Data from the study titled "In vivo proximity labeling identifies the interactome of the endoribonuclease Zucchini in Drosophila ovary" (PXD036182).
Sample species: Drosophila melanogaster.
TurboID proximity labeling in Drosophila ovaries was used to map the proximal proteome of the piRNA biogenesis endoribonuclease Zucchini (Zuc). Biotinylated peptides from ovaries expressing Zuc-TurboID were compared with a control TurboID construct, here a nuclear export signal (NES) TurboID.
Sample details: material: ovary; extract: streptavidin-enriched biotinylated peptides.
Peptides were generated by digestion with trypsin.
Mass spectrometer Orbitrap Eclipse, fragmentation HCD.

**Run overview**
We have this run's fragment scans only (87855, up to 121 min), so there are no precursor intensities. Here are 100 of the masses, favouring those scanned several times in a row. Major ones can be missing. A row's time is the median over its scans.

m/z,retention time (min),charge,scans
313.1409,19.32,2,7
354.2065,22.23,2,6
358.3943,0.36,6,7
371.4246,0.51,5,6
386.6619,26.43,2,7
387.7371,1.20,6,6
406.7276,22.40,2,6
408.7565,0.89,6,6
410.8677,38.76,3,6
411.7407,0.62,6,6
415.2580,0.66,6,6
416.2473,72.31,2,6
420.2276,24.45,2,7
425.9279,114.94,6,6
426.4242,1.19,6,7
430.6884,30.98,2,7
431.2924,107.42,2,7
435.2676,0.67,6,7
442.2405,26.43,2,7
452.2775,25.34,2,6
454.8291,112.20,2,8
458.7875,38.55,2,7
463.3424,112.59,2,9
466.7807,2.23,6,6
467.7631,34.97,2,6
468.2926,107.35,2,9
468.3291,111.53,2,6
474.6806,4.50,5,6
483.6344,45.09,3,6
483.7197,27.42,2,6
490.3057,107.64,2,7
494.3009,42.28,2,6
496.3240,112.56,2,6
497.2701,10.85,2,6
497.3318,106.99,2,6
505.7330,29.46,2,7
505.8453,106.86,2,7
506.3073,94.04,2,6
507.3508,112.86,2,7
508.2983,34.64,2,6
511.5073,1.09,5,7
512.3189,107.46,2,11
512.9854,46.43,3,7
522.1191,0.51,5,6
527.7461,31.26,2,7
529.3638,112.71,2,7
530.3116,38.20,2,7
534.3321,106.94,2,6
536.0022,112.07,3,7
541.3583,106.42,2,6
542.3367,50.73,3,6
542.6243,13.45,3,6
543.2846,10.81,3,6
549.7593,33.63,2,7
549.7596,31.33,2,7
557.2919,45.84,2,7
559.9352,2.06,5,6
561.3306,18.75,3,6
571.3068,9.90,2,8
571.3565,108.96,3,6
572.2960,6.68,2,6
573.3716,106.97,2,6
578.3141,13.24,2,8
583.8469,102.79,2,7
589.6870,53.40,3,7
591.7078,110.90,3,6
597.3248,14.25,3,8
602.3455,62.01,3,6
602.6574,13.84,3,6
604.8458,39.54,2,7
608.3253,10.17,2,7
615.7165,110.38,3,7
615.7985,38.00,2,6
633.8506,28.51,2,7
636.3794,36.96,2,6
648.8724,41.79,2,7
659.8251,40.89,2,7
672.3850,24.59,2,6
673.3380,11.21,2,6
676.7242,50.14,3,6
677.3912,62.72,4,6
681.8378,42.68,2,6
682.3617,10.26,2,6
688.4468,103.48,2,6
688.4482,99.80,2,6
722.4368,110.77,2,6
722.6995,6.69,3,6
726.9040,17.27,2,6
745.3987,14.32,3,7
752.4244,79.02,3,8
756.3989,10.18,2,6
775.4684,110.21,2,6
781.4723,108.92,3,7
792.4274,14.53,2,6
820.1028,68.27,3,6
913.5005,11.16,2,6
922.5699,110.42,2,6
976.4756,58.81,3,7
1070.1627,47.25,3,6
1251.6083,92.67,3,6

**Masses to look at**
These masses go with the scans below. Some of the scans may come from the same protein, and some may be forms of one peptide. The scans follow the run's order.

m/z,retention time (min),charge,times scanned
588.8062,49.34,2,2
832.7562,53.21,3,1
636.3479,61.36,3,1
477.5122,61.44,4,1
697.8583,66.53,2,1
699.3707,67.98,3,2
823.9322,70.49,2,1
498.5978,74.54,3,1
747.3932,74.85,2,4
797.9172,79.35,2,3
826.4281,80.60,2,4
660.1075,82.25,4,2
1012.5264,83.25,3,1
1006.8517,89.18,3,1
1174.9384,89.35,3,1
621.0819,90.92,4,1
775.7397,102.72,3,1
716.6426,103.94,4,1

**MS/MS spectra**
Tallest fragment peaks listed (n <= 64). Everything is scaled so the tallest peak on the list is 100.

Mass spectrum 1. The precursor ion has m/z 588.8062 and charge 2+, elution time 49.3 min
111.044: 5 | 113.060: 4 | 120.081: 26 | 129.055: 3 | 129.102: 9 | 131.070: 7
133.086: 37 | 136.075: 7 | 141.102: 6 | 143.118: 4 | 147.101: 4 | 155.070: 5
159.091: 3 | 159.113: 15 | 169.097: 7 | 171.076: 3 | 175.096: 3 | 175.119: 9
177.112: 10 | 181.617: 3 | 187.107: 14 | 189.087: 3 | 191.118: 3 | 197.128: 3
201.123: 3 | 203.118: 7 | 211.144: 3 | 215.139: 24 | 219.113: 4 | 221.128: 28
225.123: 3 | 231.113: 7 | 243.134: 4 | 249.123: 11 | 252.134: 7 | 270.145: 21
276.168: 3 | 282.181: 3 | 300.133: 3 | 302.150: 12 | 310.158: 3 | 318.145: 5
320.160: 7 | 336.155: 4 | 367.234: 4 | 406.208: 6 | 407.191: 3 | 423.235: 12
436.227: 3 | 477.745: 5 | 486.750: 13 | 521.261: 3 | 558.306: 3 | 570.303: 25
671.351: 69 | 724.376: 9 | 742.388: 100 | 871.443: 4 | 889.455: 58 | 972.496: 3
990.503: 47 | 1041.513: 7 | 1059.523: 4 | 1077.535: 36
ID: VSTFATFFTR (confident)
Fragment ions: 120.081: imm F, 159.113: a2, 169.097: b2-H2O, 171.076: ST-H2O internal, 175.119: y1, 187.107: b2, 189.087: ST internal, 191.118: FA-CO internal, 219.113: FA internal, 221.128: TF-CO internal, 231.113: TF-H2O internal, 249.123: TF internal, 270.145: b3-H2O, 276.168: y2, 302.150: TFA-H2O internal, 318.145: STF-H2O internal, 320.160: TFA internal, 336.155: STF internal, 406.208: y3-NH3, 407.191: STFA internal, 423.235: y3, 436.227: y7-H2O(2+), 486.750: y8-H2O(2+), 570.303: y4, 671.351: y5, 724.376: y6-H2O, 742.388: y6, 871.443: y7-H2O, 889.455: y7, 972.496: y8-H2O, 990.503: y8, 1059.523: y9-H2O, 1077.535: y9

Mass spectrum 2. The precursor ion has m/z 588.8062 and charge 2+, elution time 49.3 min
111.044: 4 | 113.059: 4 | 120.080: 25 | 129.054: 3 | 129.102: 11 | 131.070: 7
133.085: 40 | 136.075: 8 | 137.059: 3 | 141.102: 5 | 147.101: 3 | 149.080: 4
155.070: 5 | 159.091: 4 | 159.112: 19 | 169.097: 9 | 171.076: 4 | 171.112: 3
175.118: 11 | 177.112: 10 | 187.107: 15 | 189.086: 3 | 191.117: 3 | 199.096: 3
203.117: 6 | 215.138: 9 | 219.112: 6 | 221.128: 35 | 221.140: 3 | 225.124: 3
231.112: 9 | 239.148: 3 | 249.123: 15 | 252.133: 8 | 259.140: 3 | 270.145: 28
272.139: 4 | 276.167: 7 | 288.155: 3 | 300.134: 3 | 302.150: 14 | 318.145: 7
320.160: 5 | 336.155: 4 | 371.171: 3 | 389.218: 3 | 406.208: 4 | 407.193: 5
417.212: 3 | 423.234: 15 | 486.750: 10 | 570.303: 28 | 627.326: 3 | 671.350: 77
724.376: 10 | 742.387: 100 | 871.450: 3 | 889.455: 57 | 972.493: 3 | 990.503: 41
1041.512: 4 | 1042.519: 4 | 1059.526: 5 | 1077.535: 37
Same precursor as scan 1 and at about the same time. Shared peaks include that scan's y2, y3, y4, y5, y6, y7, y8 and y9.
ID: VSTFATFFTR (confident)
Fragment ions: 120.080: imm F, 159.112: a2, 169.097: b2-H2O, 171.076: ST-H2O internal, 175.118: y1, 187.107: b2, 189.086: ST internal, 191.117: FA-CO internal, 219.112: FA internal, 221.128: TF-CO internal, 231.112: TF-H2O internal, 249.123: TF internal, 259.140: y2-NH3, 270.145: b3-H2O, 276.167: y2, 288.155: b3, 302.150: TFA-H2O internal, 318.145: STF-H2O internal, 320.160: TFA internal, 336.155: STF internal, 406.208: y3-NH3, 407.193: STFA internal, 417.212: b4-H2O, 423.234: y3, 486.750: y8-H2O(2+), 570.303: y4, 671.350: y5, 724.376: y6-H2O, 742.387: y6, 871.450: y7-H2O, 889.455: y7, 972.493: y8-H2O, 990.503: y8, 1059.526: y9-H2O, 1077.535: y9

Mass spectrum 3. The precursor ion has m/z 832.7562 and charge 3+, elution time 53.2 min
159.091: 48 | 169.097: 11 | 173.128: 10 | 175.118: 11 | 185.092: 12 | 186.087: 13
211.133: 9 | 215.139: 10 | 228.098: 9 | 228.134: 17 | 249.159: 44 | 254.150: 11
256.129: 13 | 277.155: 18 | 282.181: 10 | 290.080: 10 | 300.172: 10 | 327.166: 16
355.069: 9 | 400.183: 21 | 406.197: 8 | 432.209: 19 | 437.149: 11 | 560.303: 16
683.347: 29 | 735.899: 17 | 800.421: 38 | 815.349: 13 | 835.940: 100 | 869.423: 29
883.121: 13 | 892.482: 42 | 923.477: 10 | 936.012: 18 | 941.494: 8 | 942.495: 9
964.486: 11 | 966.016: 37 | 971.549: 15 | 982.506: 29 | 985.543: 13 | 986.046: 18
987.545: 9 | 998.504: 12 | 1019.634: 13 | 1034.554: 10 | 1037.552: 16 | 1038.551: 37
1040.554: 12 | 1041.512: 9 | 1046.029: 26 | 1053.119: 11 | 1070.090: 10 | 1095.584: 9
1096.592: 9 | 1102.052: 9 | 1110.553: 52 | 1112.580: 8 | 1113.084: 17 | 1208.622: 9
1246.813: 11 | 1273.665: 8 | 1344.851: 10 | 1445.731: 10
ID: YIEC[Carbamidomethyl]FIAEQNLVGVAVGAAC[Carbamidomethyl]RR (probable)
Fragment ions: 175.118: y1, 228.134: GVA internal, 249.159: a2, 277.155: b2, 406.197: b3, 437.149: EC[Carbamidomethyl]F internal, 735.899: y14(2+), 800.421: y15(2+), 835.940: y16(2+), 892.482: y17(2+), 942.495: y9-NH3, 966.016: y18(2+), 1046.029: y19(2+), 1110.553: y20(2+)

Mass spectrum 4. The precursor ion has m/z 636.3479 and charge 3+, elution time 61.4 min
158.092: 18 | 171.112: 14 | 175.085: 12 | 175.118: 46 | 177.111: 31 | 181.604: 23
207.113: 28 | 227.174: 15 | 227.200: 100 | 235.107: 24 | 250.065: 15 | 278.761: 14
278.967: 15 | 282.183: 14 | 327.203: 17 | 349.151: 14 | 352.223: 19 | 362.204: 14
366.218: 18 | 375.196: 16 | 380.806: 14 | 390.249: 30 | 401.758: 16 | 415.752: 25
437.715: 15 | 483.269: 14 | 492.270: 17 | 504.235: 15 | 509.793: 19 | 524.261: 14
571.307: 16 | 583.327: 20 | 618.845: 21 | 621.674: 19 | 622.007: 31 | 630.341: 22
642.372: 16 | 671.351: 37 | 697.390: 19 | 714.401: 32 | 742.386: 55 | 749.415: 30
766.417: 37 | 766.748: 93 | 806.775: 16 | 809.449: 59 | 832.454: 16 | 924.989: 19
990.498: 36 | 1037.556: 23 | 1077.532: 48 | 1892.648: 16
Against scan 1, the neutral mass is about 730.42 Da heavier. Recurring here: that scan's y1, y5, y6, y8 and y9.
ID: RRTVAFVSTFATFFTR (probable)
Fragment ions: 158.092: y1-NH3, 175.118: y1, 366.218: b6(2+), 415.752: b7(2+), 509.793: b9(2+), 583.327: b10(2+), 618.845: b11(2+), 630.341: prec-H2O(3+), 671.351: y5, 714.401: b6-NH3, 742.386: y6, 990.498: y8, 1077.532: y9

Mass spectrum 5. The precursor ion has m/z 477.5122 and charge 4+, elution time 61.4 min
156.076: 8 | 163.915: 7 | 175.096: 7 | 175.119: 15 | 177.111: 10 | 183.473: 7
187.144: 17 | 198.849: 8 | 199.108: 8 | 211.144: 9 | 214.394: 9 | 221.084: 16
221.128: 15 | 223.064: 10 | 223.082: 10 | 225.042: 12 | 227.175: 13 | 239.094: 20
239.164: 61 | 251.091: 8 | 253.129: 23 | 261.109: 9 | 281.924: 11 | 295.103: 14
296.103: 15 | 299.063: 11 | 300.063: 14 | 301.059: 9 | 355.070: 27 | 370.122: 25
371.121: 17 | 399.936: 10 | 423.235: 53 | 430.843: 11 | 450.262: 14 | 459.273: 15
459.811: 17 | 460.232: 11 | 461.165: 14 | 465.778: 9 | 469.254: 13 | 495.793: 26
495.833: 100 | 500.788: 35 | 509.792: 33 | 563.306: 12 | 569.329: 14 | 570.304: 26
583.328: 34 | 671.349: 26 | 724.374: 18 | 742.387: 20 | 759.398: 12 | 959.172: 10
The same neutral mass as scan 4, at another charge and at about the same time. The peaks in common include scan 4's b9(2+), b10(2+), y1, y5 and y6.
ID: RRTVAFVSTFATFFTR (probable)
Fragment ions: 175.119: y1, 423.235: y3, 450.262: b8-H2O(2+), 459.273: b8(2+), 500.788: b9-H2O(2+), 509.792: b9(2+), 570.304: y4, 583.328: b10(2+), 671.349: y5, 724.374: y6-H2O, 742.387: y6

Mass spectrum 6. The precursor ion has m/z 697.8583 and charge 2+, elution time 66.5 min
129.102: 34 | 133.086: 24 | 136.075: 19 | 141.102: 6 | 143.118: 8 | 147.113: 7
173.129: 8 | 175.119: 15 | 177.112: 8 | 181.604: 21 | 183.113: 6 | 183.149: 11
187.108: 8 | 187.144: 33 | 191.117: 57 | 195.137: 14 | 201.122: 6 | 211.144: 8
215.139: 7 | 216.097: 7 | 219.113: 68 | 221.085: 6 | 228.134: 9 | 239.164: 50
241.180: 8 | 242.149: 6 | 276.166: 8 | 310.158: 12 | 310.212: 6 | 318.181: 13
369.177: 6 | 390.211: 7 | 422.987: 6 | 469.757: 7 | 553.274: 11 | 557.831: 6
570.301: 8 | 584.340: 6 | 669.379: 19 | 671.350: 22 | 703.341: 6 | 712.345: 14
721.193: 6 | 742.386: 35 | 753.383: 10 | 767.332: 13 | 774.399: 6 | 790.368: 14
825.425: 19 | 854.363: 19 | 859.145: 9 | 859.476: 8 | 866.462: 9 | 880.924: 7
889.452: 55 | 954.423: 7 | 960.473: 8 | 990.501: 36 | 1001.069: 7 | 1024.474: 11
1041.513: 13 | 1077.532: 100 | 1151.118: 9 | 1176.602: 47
Compared with scan 1, this peptide measures about 218.10 Da heavier. Shared peaks include scan 1's y1, y2, y4, y5, y6, y7, y8 and y9.
ID: AFVSTFATFFTR (confident)
Fragment ions: 175.119: y1, 187.108: VS internal, 191.117: a2, 219.113: b2, 276.166: y2, 318.181: b3, 553.274: y4-NH3, 570.301: y4, 671.350: y5, 742.386: y6, 889.452: y7, 990.501: y8, 1077.532: y9, 1176.602: y10

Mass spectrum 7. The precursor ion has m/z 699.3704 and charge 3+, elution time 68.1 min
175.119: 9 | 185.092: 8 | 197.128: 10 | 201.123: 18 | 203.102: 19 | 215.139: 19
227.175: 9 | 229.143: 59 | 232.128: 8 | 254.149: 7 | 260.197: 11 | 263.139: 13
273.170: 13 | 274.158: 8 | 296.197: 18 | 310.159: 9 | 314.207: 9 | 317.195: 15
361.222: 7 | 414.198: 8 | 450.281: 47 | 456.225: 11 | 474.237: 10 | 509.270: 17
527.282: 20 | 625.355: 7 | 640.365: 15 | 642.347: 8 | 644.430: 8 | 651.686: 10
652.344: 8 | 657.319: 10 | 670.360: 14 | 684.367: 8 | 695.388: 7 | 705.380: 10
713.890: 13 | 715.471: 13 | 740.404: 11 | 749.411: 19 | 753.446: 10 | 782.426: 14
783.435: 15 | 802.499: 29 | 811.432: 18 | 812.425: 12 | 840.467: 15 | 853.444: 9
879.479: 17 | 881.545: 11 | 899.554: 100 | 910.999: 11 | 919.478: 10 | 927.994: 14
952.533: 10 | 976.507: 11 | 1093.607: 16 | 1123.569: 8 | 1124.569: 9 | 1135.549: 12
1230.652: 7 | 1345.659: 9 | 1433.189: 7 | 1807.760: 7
ID: SGPPSVLIDMFGISARHVVN (probable)
Fragment ions: 232.128: y2, 670.360: y19(3+), 695.388: y6, 782.426: y7, 879.479: y16(2+), 919.478: y17-NH3(2+), 927.994: y17(2+), 952.533: y9, 976.507: y18(2+), 1230.652: y11, 1345.659: y12

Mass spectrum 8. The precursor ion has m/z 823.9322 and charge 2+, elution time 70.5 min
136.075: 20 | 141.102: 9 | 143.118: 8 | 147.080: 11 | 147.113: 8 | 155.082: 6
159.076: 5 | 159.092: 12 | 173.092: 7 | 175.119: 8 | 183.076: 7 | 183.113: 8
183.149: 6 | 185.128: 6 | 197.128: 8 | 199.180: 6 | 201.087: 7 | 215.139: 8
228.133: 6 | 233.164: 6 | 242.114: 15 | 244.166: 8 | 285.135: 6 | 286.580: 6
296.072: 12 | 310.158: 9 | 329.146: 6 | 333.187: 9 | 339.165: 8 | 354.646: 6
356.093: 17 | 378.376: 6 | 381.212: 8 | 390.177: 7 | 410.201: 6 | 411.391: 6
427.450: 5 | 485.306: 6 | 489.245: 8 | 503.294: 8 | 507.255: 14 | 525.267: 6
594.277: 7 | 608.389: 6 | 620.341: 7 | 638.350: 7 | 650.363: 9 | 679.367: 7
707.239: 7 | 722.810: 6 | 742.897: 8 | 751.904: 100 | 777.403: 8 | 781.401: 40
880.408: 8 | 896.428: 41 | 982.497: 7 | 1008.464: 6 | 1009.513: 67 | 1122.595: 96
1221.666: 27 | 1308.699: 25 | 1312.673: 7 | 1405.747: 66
Relative to scan 7, this peptide measures about 449.24 Da lighter. Moved by the same mass, divided by the ion's charge: that scan's y7 to 333.187 (y3 here), y9 to 503.294 (y5 here), y11 to 781.401 (y7 here), y12 to 896.428 (y8 here), y18(2+) to 751.904 (y14(2+) here).
ID: SGPPSVLIDMFGISAR (confident)
Fragment ions: 155.082: GP internal, 159.076: SA internal, 175.119: y1, 242.114: b3, 333.187: y3, 339.165: b4, 381.212: PPSV internal, 503.294: y5, 507.255: b6-H2O, 525.267: b6, 620.341: b7-H2O, 638.350: b7, 650.363: y6, 742.897: y14-H2O(2+), 751.904: y14(2+), 781.401: y7, 896.428: y8, 1009.513: y9, 1122.595: y10, 1221.666: y11, 1308.699: y12, 1405.747: y13

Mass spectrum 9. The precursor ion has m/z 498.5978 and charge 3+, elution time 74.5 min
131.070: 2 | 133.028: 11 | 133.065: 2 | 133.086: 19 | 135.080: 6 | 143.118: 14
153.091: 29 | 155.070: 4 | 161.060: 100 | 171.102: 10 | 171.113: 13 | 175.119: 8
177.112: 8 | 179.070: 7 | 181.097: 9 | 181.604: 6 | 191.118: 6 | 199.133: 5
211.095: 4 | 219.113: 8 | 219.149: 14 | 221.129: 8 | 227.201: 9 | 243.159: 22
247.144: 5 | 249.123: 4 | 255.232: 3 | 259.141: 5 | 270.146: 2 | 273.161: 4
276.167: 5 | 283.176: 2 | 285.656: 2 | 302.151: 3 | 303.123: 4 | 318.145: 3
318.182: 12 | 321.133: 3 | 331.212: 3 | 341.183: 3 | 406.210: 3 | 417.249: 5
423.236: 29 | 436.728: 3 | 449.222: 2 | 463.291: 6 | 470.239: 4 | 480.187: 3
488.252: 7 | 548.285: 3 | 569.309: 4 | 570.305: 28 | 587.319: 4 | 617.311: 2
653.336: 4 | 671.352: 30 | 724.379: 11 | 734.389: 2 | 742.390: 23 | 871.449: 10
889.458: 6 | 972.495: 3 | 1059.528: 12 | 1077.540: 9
Compared with scan 6, the neutral mass is about 99.07 Da heavier. Recurring here: scan 6's y1, y2, y4, y5, y6, y7 and y9. Moved by the same mass: that scan's b2 to 318.182 (b3 here), b3 to 417.249 (b4 here).
ID: VAFVSTFATFFTR (confident)
Fragment ions: 143.118: a2, 171.113: b2, 175.119: y1, 259.141: y2-NH3, 276.167: y2, 285.656: y4(2+), 318.182: b3, 406.210: y3-NH3, 417.249: b4, 423.236: y3, 570.305: y4, 587.319: b6-H2O, 653.336: y5-H2O, 671.352: y5, 724.379: y6-H2O, 734.389: b7-H2O, 742.390: y6, 871.449: y7-H2O, 889.458: y7, 972.495: y8-H2O, 1059.528: y9-H2O, 1077.540: y9

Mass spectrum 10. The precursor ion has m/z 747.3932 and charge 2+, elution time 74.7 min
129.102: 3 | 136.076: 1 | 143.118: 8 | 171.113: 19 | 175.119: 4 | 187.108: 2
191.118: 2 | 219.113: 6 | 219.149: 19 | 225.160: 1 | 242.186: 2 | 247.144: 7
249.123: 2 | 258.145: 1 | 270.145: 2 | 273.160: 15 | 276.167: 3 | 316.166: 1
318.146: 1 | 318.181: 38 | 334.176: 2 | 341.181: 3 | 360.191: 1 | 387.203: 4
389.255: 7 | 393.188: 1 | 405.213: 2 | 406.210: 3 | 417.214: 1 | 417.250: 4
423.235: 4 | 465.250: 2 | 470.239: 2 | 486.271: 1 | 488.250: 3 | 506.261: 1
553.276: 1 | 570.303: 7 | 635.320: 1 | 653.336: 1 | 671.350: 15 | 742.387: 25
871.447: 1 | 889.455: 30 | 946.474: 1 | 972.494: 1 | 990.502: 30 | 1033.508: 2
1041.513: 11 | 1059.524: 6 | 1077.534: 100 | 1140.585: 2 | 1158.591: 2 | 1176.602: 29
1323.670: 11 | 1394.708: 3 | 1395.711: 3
Same neutral mass as scan 9, in a different charge state and at about the same time. Recurring here: that scan's y1, y2, y3, y4, y5, y6, y7 and y9.
ID: VAFVSTFATFFTR (confident)
Fragment ions: 143.118: a2, 171.113: b2, 175.119: y1, 187.108: VS internal, 191.118: AF-CO internal, 219.113: AF internal, 219.149: FV-CO internal, 247.144: FV internal, 249.123: TF internal, 276.167: y2, 316.166: FVS-H2O internal, 318.181: b3, 334.176: FVS internal, 389.255: a4, 405.213: AFVS internal, 406.210: y3-NH3, 417.250: b4, 423.235: y3, 486.271: b5-H2O, 553.276: y4-NH3, 570.303: y4, 653.336: y5-H2O, 671.350: y5, 742.387: y6, 871.447: y7-H2O, 889.455: y7, 972.494: y8-H2O, 990.502: y8, 1059.524: y9-H2O, 1077.534: y9, 1158.591: y10-H2O, 1176.602: y10, 1323.670: y11, 1394.708: y12, 1395.711: y12+i

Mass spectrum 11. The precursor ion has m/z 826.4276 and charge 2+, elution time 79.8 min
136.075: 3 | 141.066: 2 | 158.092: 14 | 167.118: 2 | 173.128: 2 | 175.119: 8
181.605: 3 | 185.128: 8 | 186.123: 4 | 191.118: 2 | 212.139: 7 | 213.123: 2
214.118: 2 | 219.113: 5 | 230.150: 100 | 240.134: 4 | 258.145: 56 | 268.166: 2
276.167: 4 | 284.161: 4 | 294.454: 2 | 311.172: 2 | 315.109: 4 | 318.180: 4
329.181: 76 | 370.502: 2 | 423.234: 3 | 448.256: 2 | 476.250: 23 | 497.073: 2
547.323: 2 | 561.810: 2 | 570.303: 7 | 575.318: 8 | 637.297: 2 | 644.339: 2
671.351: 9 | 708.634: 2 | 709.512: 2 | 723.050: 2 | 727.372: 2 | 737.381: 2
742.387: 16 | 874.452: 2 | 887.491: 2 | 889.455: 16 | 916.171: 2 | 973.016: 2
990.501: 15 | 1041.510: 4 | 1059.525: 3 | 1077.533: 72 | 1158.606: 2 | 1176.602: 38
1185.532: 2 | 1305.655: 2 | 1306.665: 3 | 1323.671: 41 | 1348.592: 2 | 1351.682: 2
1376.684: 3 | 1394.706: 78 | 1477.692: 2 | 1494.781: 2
Against scan 10, the neutral mass is about 158.07 Da heavier. Shared peaks include scan 10's y5, y6, y7, y8, y9, y10, y11 and y12. Shifted by that mass: that scan's b2 to 329.181 (b3 here), b3 to 476.250 (b4 here), b4 to 575.318 (b5 here).
ID: [Carbamidomethyl]-TVAFVSTFATFFTR (likely)
Fragment ions: 158.092: y1-NH3, 175.119: y1, 191.118: AF-CO internal, 219.113: AF internal, 230.150: a2, 240.134: b2-H2O, 258.145: b2, 276.167: y2, 311.172: b3-H2O, 318.180: VAF internal, 329.181: b3, 423.234: y3, 448.256: a4, 476.250: b4, 547.323: a5, 570.303: y4, 575.318: b5, 644.339: b6-H2O, 671.351: y5, 742.387: y6, 889.455: y7, 990.501: y8, 1059.525: y9-H2O, 1077.533: y9, 1176.602: y10, 1305.655: y11-H2O, 1306.665: y11-H2O+i, 1323.671: y11, 1376.684: b12, 1394.706: y12

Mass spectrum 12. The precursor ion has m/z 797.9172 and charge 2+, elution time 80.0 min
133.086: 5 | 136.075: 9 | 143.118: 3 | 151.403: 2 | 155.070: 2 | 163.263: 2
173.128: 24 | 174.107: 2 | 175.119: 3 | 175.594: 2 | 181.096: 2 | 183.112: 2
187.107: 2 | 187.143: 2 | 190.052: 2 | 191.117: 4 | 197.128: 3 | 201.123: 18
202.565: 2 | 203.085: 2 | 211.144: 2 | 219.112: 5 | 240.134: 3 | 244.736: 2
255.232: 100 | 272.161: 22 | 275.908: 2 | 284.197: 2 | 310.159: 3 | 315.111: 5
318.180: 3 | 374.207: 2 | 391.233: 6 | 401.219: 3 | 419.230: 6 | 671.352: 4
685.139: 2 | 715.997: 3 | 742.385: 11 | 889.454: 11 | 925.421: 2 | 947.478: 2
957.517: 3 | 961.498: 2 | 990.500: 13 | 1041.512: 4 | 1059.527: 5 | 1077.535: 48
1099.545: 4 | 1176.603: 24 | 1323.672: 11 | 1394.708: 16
Against scan 10, this peptide measures about 101.05 Da heavier. The peaks in common include scan 10's y5, y6, y7, y8, y9, y10, y11 and y12. Shifted by that mass: that scan's b2 to 272.161 (b3 here), b3 to 419.230 (b4 here).
ID: TVAFVSTFATFFTR (confident)
Fragment ions: 173.128: a2, 175.119: y1, 183.112: b2-H2O, 187.107: VS internal, 191.117: AF-CO internal, 201.123: b2, 219.112: AF internal, 272.161: b3, 318.180: VAF internal, 391.233: a4, 401.219: b4-H2O, 419.230: b4, 671.352: y5, 742.385: y6, 889.454: y7, 990.500: y8, 1059.527: y9-H2O, 1077.535: y9, 1176.603: y10, 1323.672: y11, 1394.708: y12

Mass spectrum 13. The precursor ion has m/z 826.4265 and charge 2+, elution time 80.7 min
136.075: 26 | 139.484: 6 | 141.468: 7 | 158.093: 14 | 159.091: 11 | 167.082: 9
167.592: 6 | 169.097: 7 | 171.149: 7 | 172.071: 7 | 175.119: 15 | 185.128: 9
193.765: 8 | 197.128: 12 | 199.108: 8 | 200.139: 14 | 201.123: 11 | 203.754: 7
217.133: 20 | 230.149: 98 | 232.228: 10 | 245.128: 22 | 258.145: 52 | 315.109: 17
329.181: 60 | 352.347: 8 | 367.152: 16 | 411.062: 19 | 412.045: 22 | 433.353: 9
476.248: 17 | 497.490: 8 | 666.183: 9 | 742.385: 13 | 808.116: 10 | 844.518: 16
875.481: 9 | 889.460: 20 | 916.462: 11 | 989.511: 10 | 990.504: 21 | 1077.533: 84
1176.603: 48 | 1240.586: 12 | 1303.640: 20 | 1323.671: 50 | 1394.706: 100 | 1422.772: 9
Relative to scan 12, the neutral mass is about 57.02 Da heavier. Recurring here: that scan's y1, y6, y7, y8, y9, y10, y11 and y12. Moved by the same mass: that scan's b2 to 258.145, b3 to 329.181, b4 to 476.248.
ID: [Carbamidomethyl]-TVAFVSTFATFFTR (possible)
Fragment ions: 158.093: y1-NH3, 175.119: y1, 230.149: a2, 258.145: b2, 329.181: b3, 476.248: b4, 742.385: y6, 889.460: y7, 990.504: y8, 1077.533: y9, 1176.603: y10, 1323.671: y11, 1394.706: y12

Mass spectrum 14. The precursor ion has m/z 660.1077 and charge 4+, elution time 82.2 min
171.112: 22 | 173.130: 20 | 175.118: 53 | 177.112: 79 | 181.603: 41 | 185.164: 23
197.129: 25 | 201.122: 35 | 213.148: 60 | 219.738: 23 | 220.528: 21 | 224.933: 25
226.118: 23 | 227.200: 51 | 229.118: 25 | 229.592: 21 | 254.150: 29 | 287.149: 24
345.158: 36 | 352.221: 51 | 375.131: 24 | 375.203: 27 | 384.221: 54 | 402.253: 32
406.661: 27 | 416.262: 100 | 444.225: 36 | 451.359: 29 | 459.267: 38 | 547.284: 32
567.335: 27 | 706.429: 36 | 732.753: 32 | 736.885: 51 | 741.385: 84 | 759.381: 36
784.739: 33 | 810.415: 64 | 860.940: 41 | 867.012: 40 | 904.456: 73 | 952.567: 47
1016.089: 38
ID: RRTVAFVSTFATFFTRAFDQIR (probable)
Fragment ions: 175.118: y1, 375.203: y6(2+), 416.262: y3, 459.267: b8(2+), 567.335: b5-NH3, 736.885: y12(2+), 741.385: b19(3+), 810.415: y13(2+), 860.940: y14(2+), 904.456: y15(2+)

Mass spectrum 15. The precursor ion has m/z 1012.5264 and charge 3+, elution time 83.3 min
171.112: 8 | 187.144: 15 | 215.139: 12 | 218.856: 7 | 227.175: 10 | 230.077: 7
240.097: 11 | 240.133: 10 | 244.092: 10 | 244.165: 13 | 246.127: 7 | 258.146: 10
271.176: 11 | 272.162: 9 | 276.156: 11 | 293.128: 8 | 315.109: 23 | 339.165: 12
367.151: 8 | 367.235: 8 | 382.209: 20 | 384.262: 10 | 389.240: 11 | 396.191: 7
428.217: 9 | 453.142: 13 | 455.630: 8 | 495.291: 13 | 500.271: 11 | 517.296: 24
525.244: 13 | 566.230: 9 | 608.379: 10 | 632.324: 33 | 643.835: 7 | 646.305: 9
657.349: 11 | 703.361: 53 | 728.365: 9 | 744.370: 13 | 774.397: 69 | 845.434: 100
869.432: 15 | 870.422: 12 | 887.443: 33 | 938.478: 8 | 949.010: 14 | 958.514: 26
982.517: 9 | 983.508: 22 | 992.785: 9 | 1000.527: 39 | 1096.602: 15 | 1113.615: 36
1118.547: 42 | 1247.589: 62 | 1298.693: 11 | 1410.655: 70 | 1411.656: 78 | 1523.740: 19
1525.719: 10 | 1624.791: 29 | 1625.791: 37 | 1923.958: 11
ID: QKSSDEVLLIGAGITLYEC[Carbamidomethyl]LAAADQLEK (confident)
Fragment ions: 171.112: IG internal, 187.144: IT-CO internal, 215.139: IT internal, 227.175: LL internal, 240.133: b2-NH3, 244.092: DQ internal, 258.146: y2-H2O, 272.162: GIT internal, 276.156: y2, 389.240: y3, 453.142: YEC[Carbamidomethyl] internal, 500.271: y4-NH3, 517.296: y4, 566.230: LYEC[Carbamidomethyl] internal, 632.324: y5, 703.361: y6, 774.397: y7, 845.434: y8, 869.432: y15(2+), 870.422: b8-NH3, 887.443: b8, 958.514: y9, 982.517: b9-H2O, 983.508: b9-NH3, 1000.527: b9, 1113.615: b10, 1118.547: y10, 1247.589: y11, 1298.693: b13, 1410.655: y12, 1411.656: y12+i, 1523.740: y13, 1624.791: y14, 1625.791: y14+i

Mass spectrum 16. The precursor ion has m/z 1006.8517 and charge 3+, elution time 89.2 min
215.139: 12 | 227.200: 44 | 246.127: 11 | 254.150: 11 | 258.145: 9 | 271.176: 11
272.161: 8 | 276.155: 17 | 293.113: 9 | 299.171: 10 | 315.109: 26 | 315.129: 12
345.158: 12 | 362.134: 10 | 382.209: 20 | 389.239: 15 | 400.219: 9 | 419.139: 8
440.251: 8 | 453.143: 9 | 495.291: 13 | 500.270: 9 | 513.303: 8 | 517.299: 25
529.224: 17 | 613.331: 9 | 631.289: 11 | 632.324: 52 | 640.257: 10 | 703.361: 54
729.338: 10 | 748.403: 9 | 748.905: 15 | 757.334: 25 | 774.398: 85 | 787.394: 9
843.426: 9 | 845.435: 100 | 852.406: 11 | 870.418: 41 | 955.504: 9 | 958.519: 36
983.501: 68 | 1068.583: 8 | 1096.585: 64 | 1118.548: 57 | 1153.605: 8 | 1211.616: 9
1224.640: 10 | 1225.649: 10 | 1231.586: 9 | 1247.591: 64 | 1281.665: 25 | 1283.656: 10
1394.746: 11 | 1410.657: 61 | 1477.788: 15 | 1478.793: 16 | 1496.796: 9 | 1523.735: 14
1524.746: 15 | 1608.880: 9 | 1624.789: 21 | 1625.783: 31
Relative to scan 15, the neutral mass is about 17.02 Da lighter. The peaks in common include scan 15's y7, y8, y9, y10, y11, y12, y13 and y14. Shifted by that mass: scan 15's b8 to 870.418, b9 to 983.501, b10 to 1096.585, b13 to 1281.665.
ID: [Gln->pyro-Glu]-QKSSDEVLLIGAGITLYEC[Carbamidomethyl]LAAADQLEK (confident)
Fragment ions: 215.139: IT internal, 254.150: GIT-H2O internal, 258.145: y2-H2O, 272.161: GIT internal, 276.155: y2, 293.113: YE internal, 299.171: a3, 315.129: ADQ internal, 345.158: C[Carbamidomethyl]LA internal, 389.239: y3, 419.139: SSDE internal, 453.143: YEC[Carbamidomethyl] internal, 500.270: y4-NH3, 517.299: y4, 529.224: b5, 632.324: y5, 640.257: b6-H2O, 703.361: y6, 729.338: a7, 748.403: b15(2+), 748.905: b15(2+)+i, 757.334: b7, 774.398: y7, 845.435: y8, 852.406: b8-H2O, 870.418: b8, 955.504: a9, 958.519: y9, 983.501: b9, 1096.585: b10, 1118.548: y10, 1153.605: b11, 1224.640: b12, 1225.649: b12+i, 1247.591: y11, 1281.665: b13, 1394.746: b14, 1410.657: y12, 1477.788: b15-H2O, 1478.793: b15-H2O+i, 1523.735: y13, 1524.746: y13+i, 1608.880: b16, 1624.789: y14, 1625.783: y14+i

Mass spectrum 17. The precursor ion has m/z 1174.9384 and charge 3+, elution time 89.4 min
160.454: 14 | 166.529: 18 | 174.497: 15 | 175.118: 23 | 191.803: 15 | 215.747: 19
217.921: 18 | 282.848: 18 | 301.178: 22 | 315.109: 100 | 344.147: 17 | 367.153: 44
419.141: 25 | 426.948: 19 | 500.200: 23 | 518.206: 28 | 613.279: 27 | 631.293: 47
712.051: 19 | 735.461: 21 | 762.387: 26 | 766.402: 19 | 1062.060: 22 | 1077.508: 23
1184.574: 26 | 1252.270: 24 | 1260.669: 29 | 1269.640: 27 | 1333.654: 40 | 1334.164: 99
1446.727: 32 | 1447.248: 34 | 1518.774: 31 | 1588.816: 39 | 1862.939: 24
ID: SSDEVLLIGAGITLYEC[Carbamidomethyl]LAAADQLEKNC[Carbamidomethyl]ITVR (probable)
Fragment ions: 175.118: y1, 419.141: b4, 500.200: b5-H2O, 518.206: b5, 613.279: b6-H2O, 631.293: b6, 762.387: y6, 1077.508: y18(2+), 1184.574: y20(2+), 1260.669: y10, 1269.640: y22(2+), 1333.654: y24(2+), 1334.164: y24(2+)+i, 1446.727: y12, 1588.816: y14

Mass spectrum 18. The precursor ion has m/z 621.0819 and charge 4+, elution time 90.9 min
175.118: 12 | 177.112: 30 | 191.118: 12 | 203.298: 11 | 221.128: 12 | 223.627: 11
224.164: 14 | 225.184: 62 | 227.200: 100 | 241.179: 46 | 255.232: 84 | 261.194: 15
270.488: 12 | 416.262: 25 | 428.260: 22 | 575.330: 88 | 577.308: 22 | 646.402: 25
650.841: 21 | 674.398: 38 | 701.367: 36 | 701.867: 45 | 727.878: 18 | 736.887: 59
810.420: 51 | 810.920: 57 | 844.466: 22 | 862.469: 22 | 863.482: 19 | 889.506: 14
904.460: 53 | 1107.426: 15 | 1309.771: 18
Compared with scan 14, the neutral mass is about 156.10 Da lighter. Recurring here: scan 14's y1, y3, y12(2+), y13(2+) and y15(2+).
ID: RTVAFVSTFATFFTRAFDQIR (confident)
Fragment ions: 175.118: y1, 416.262: y3, 428.260: b4, 575.330: b5, 577.308: y9(2+), 646.402: a6, 650.841: y10(2+), 674.398: b6, 701.367: y11(2+), 701.867: y11(2+)+i, 727.878: y12-H2O(2+), 736.887: y12(2+), 810.420: y13(2+), 810.920: y13(2+)+i, 844.466: b8-H2O, 904.460: y15(2+)

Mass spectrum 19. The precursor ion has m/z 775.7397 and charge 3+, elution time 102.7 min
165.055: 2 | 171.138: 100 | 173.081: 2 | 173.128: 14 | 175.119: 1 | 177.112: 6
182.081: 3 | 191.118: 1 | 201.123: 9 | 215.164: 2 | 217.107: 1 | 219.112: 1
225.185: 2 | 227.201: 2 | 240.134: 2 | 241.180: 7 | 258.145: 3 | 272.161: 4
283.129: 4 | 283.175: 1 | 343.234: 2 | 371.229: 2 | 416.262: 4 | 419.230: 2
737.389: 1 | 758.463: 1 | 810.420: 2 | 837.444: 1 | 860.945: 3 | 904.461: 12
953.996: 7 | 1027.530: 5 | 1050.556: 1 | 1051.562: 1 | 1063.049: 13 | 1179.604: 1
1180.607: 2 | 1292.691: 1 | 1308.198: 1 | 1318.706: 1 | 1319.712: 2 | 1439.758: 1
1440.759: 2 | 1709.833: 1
Against scan 18, this peptide measures about 156.10 Da lighter. The peaks in common include scan 18's y1, y3, y13(2+) and y15(2+). Moved by the same mass: that scan's b4 to 272.161 (b3 here), b5 to 419.230 (b4 here).
ID: TVAFVSTFATFFTRAFDQIR (probable)
Fragment ions: 173.128: a2, 175.119: y1, 201.123: b2, 272.161: b3, 416.262: y3, 419.230: b4, 810.420: y13(2+), 860.945: y14(2+), 904.461: y15(2+), 953.996: y16(2+), 1027.530: y17(2+), 1063.049: y18(2+)

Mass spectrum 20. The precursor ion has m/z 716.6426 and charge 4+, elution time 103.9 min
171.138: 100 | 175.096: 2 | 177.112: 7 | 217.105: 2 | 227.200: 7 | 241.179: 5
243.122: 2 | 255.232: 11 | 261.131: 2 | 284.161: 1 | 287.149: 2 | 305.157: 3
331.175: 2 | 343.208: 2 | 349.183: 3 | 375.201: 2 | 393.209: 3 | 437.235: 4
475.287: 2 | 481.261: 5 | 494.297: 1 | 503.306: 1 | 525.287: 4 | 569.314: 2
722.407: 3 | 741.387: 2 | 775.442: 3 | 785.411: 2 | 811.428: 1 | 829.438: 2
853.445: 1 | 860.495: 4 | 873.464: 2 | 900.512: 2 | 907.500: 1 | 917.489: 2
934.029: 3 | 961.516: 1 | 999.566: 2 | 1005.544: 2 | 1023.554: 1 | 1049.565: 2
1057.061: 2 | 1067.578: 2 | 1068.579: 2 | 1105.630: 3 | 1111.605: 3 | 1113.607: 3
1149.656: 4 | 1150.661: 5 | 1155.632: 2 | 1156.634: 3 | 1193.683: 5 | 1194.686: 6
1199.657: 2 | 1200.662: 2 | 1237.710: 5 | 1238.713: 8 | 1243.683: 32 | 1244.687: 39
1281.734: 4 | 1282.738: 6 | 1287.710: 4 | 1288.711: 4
ID: SGPPSVLIDMFGISARHVVNAVNEILK (probable)
Fragment ions: 775.442: y14(2+), 860.495: y16(2+), 900.512: y8, 934.029: y17(2+), 1057.061: y19(2+), 1113.607: y20(2+)

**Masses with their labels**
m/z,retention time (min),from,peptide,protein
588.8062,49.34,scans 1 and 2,VSTFATFFTR,Tkt
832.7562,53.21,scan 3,YIEC[Carbamidomethyl]FIAEQNLVGVAVGAAC[Carbamidomethyl]RR,Tkt
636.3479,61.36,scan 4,RRTVAFVSTFATFFTR,Tkt
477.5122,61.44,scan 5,RRTVAFVSTFATFFTR,Tkt
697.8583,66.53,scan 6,AFVSTFATFFTR,Tkt
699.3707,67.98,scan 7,SGPPSVLIDMFGISARHVVN,Tkt
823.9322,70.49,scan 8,SGPPSVLIDMFGISAR,Tkt
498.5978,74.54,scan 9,VAFVSTFATFFTR,Tkt
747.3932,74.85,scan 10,VAFVSTFATFFTR,Tkt
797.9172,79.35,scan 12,TVAFVSTFATFFTR,Tkt
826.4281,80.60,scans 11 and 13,[Carbamidomethyl]-TVAFVSTFATFFTR (uncertain),"Tkt, if the peptide is right"
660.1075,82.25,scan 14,RRTVAFVSTFATFFTRAFDQIR,Tkt
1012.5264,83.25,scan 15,QKSSDEVLLIGAGITLYEC[Carbamidomethyl]LAAADQLEK,Tkt
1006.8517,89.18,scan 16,[Gln->pyro-Glu]-QKSSDEVLLIGAGITLYEC[Carbamidomethyl]LAAADQLEK,Tkt
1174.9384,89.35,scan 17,SSDEVLLIGAGITLYEC[Carbamidomethyl]LAAADQLEKNC[Carbamidomethyl]ITVR,Tkt
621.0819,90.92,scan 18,RTVAFVSTFATFFTRAFDQIR,Tkt
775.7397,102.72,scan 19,TVAFVSTFATFFTRAFDQIR,Tkt
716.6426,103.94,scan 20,SGPPSVLIDMFGISARHVVNAVNEILK,Tkt

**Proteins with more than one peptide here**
- Scans 1, 2, 3, 4, 5, 6, 7, 8, 9, 10, 12, 14, 15, 16, 17, 18, 19 and 20: 14 peptides of transketolase (Tkt, Q9VHN7). These scans cover residues 363-405, 501-534 and 599-625 of its 626 residues. Scans 11 and 13 may belong here too.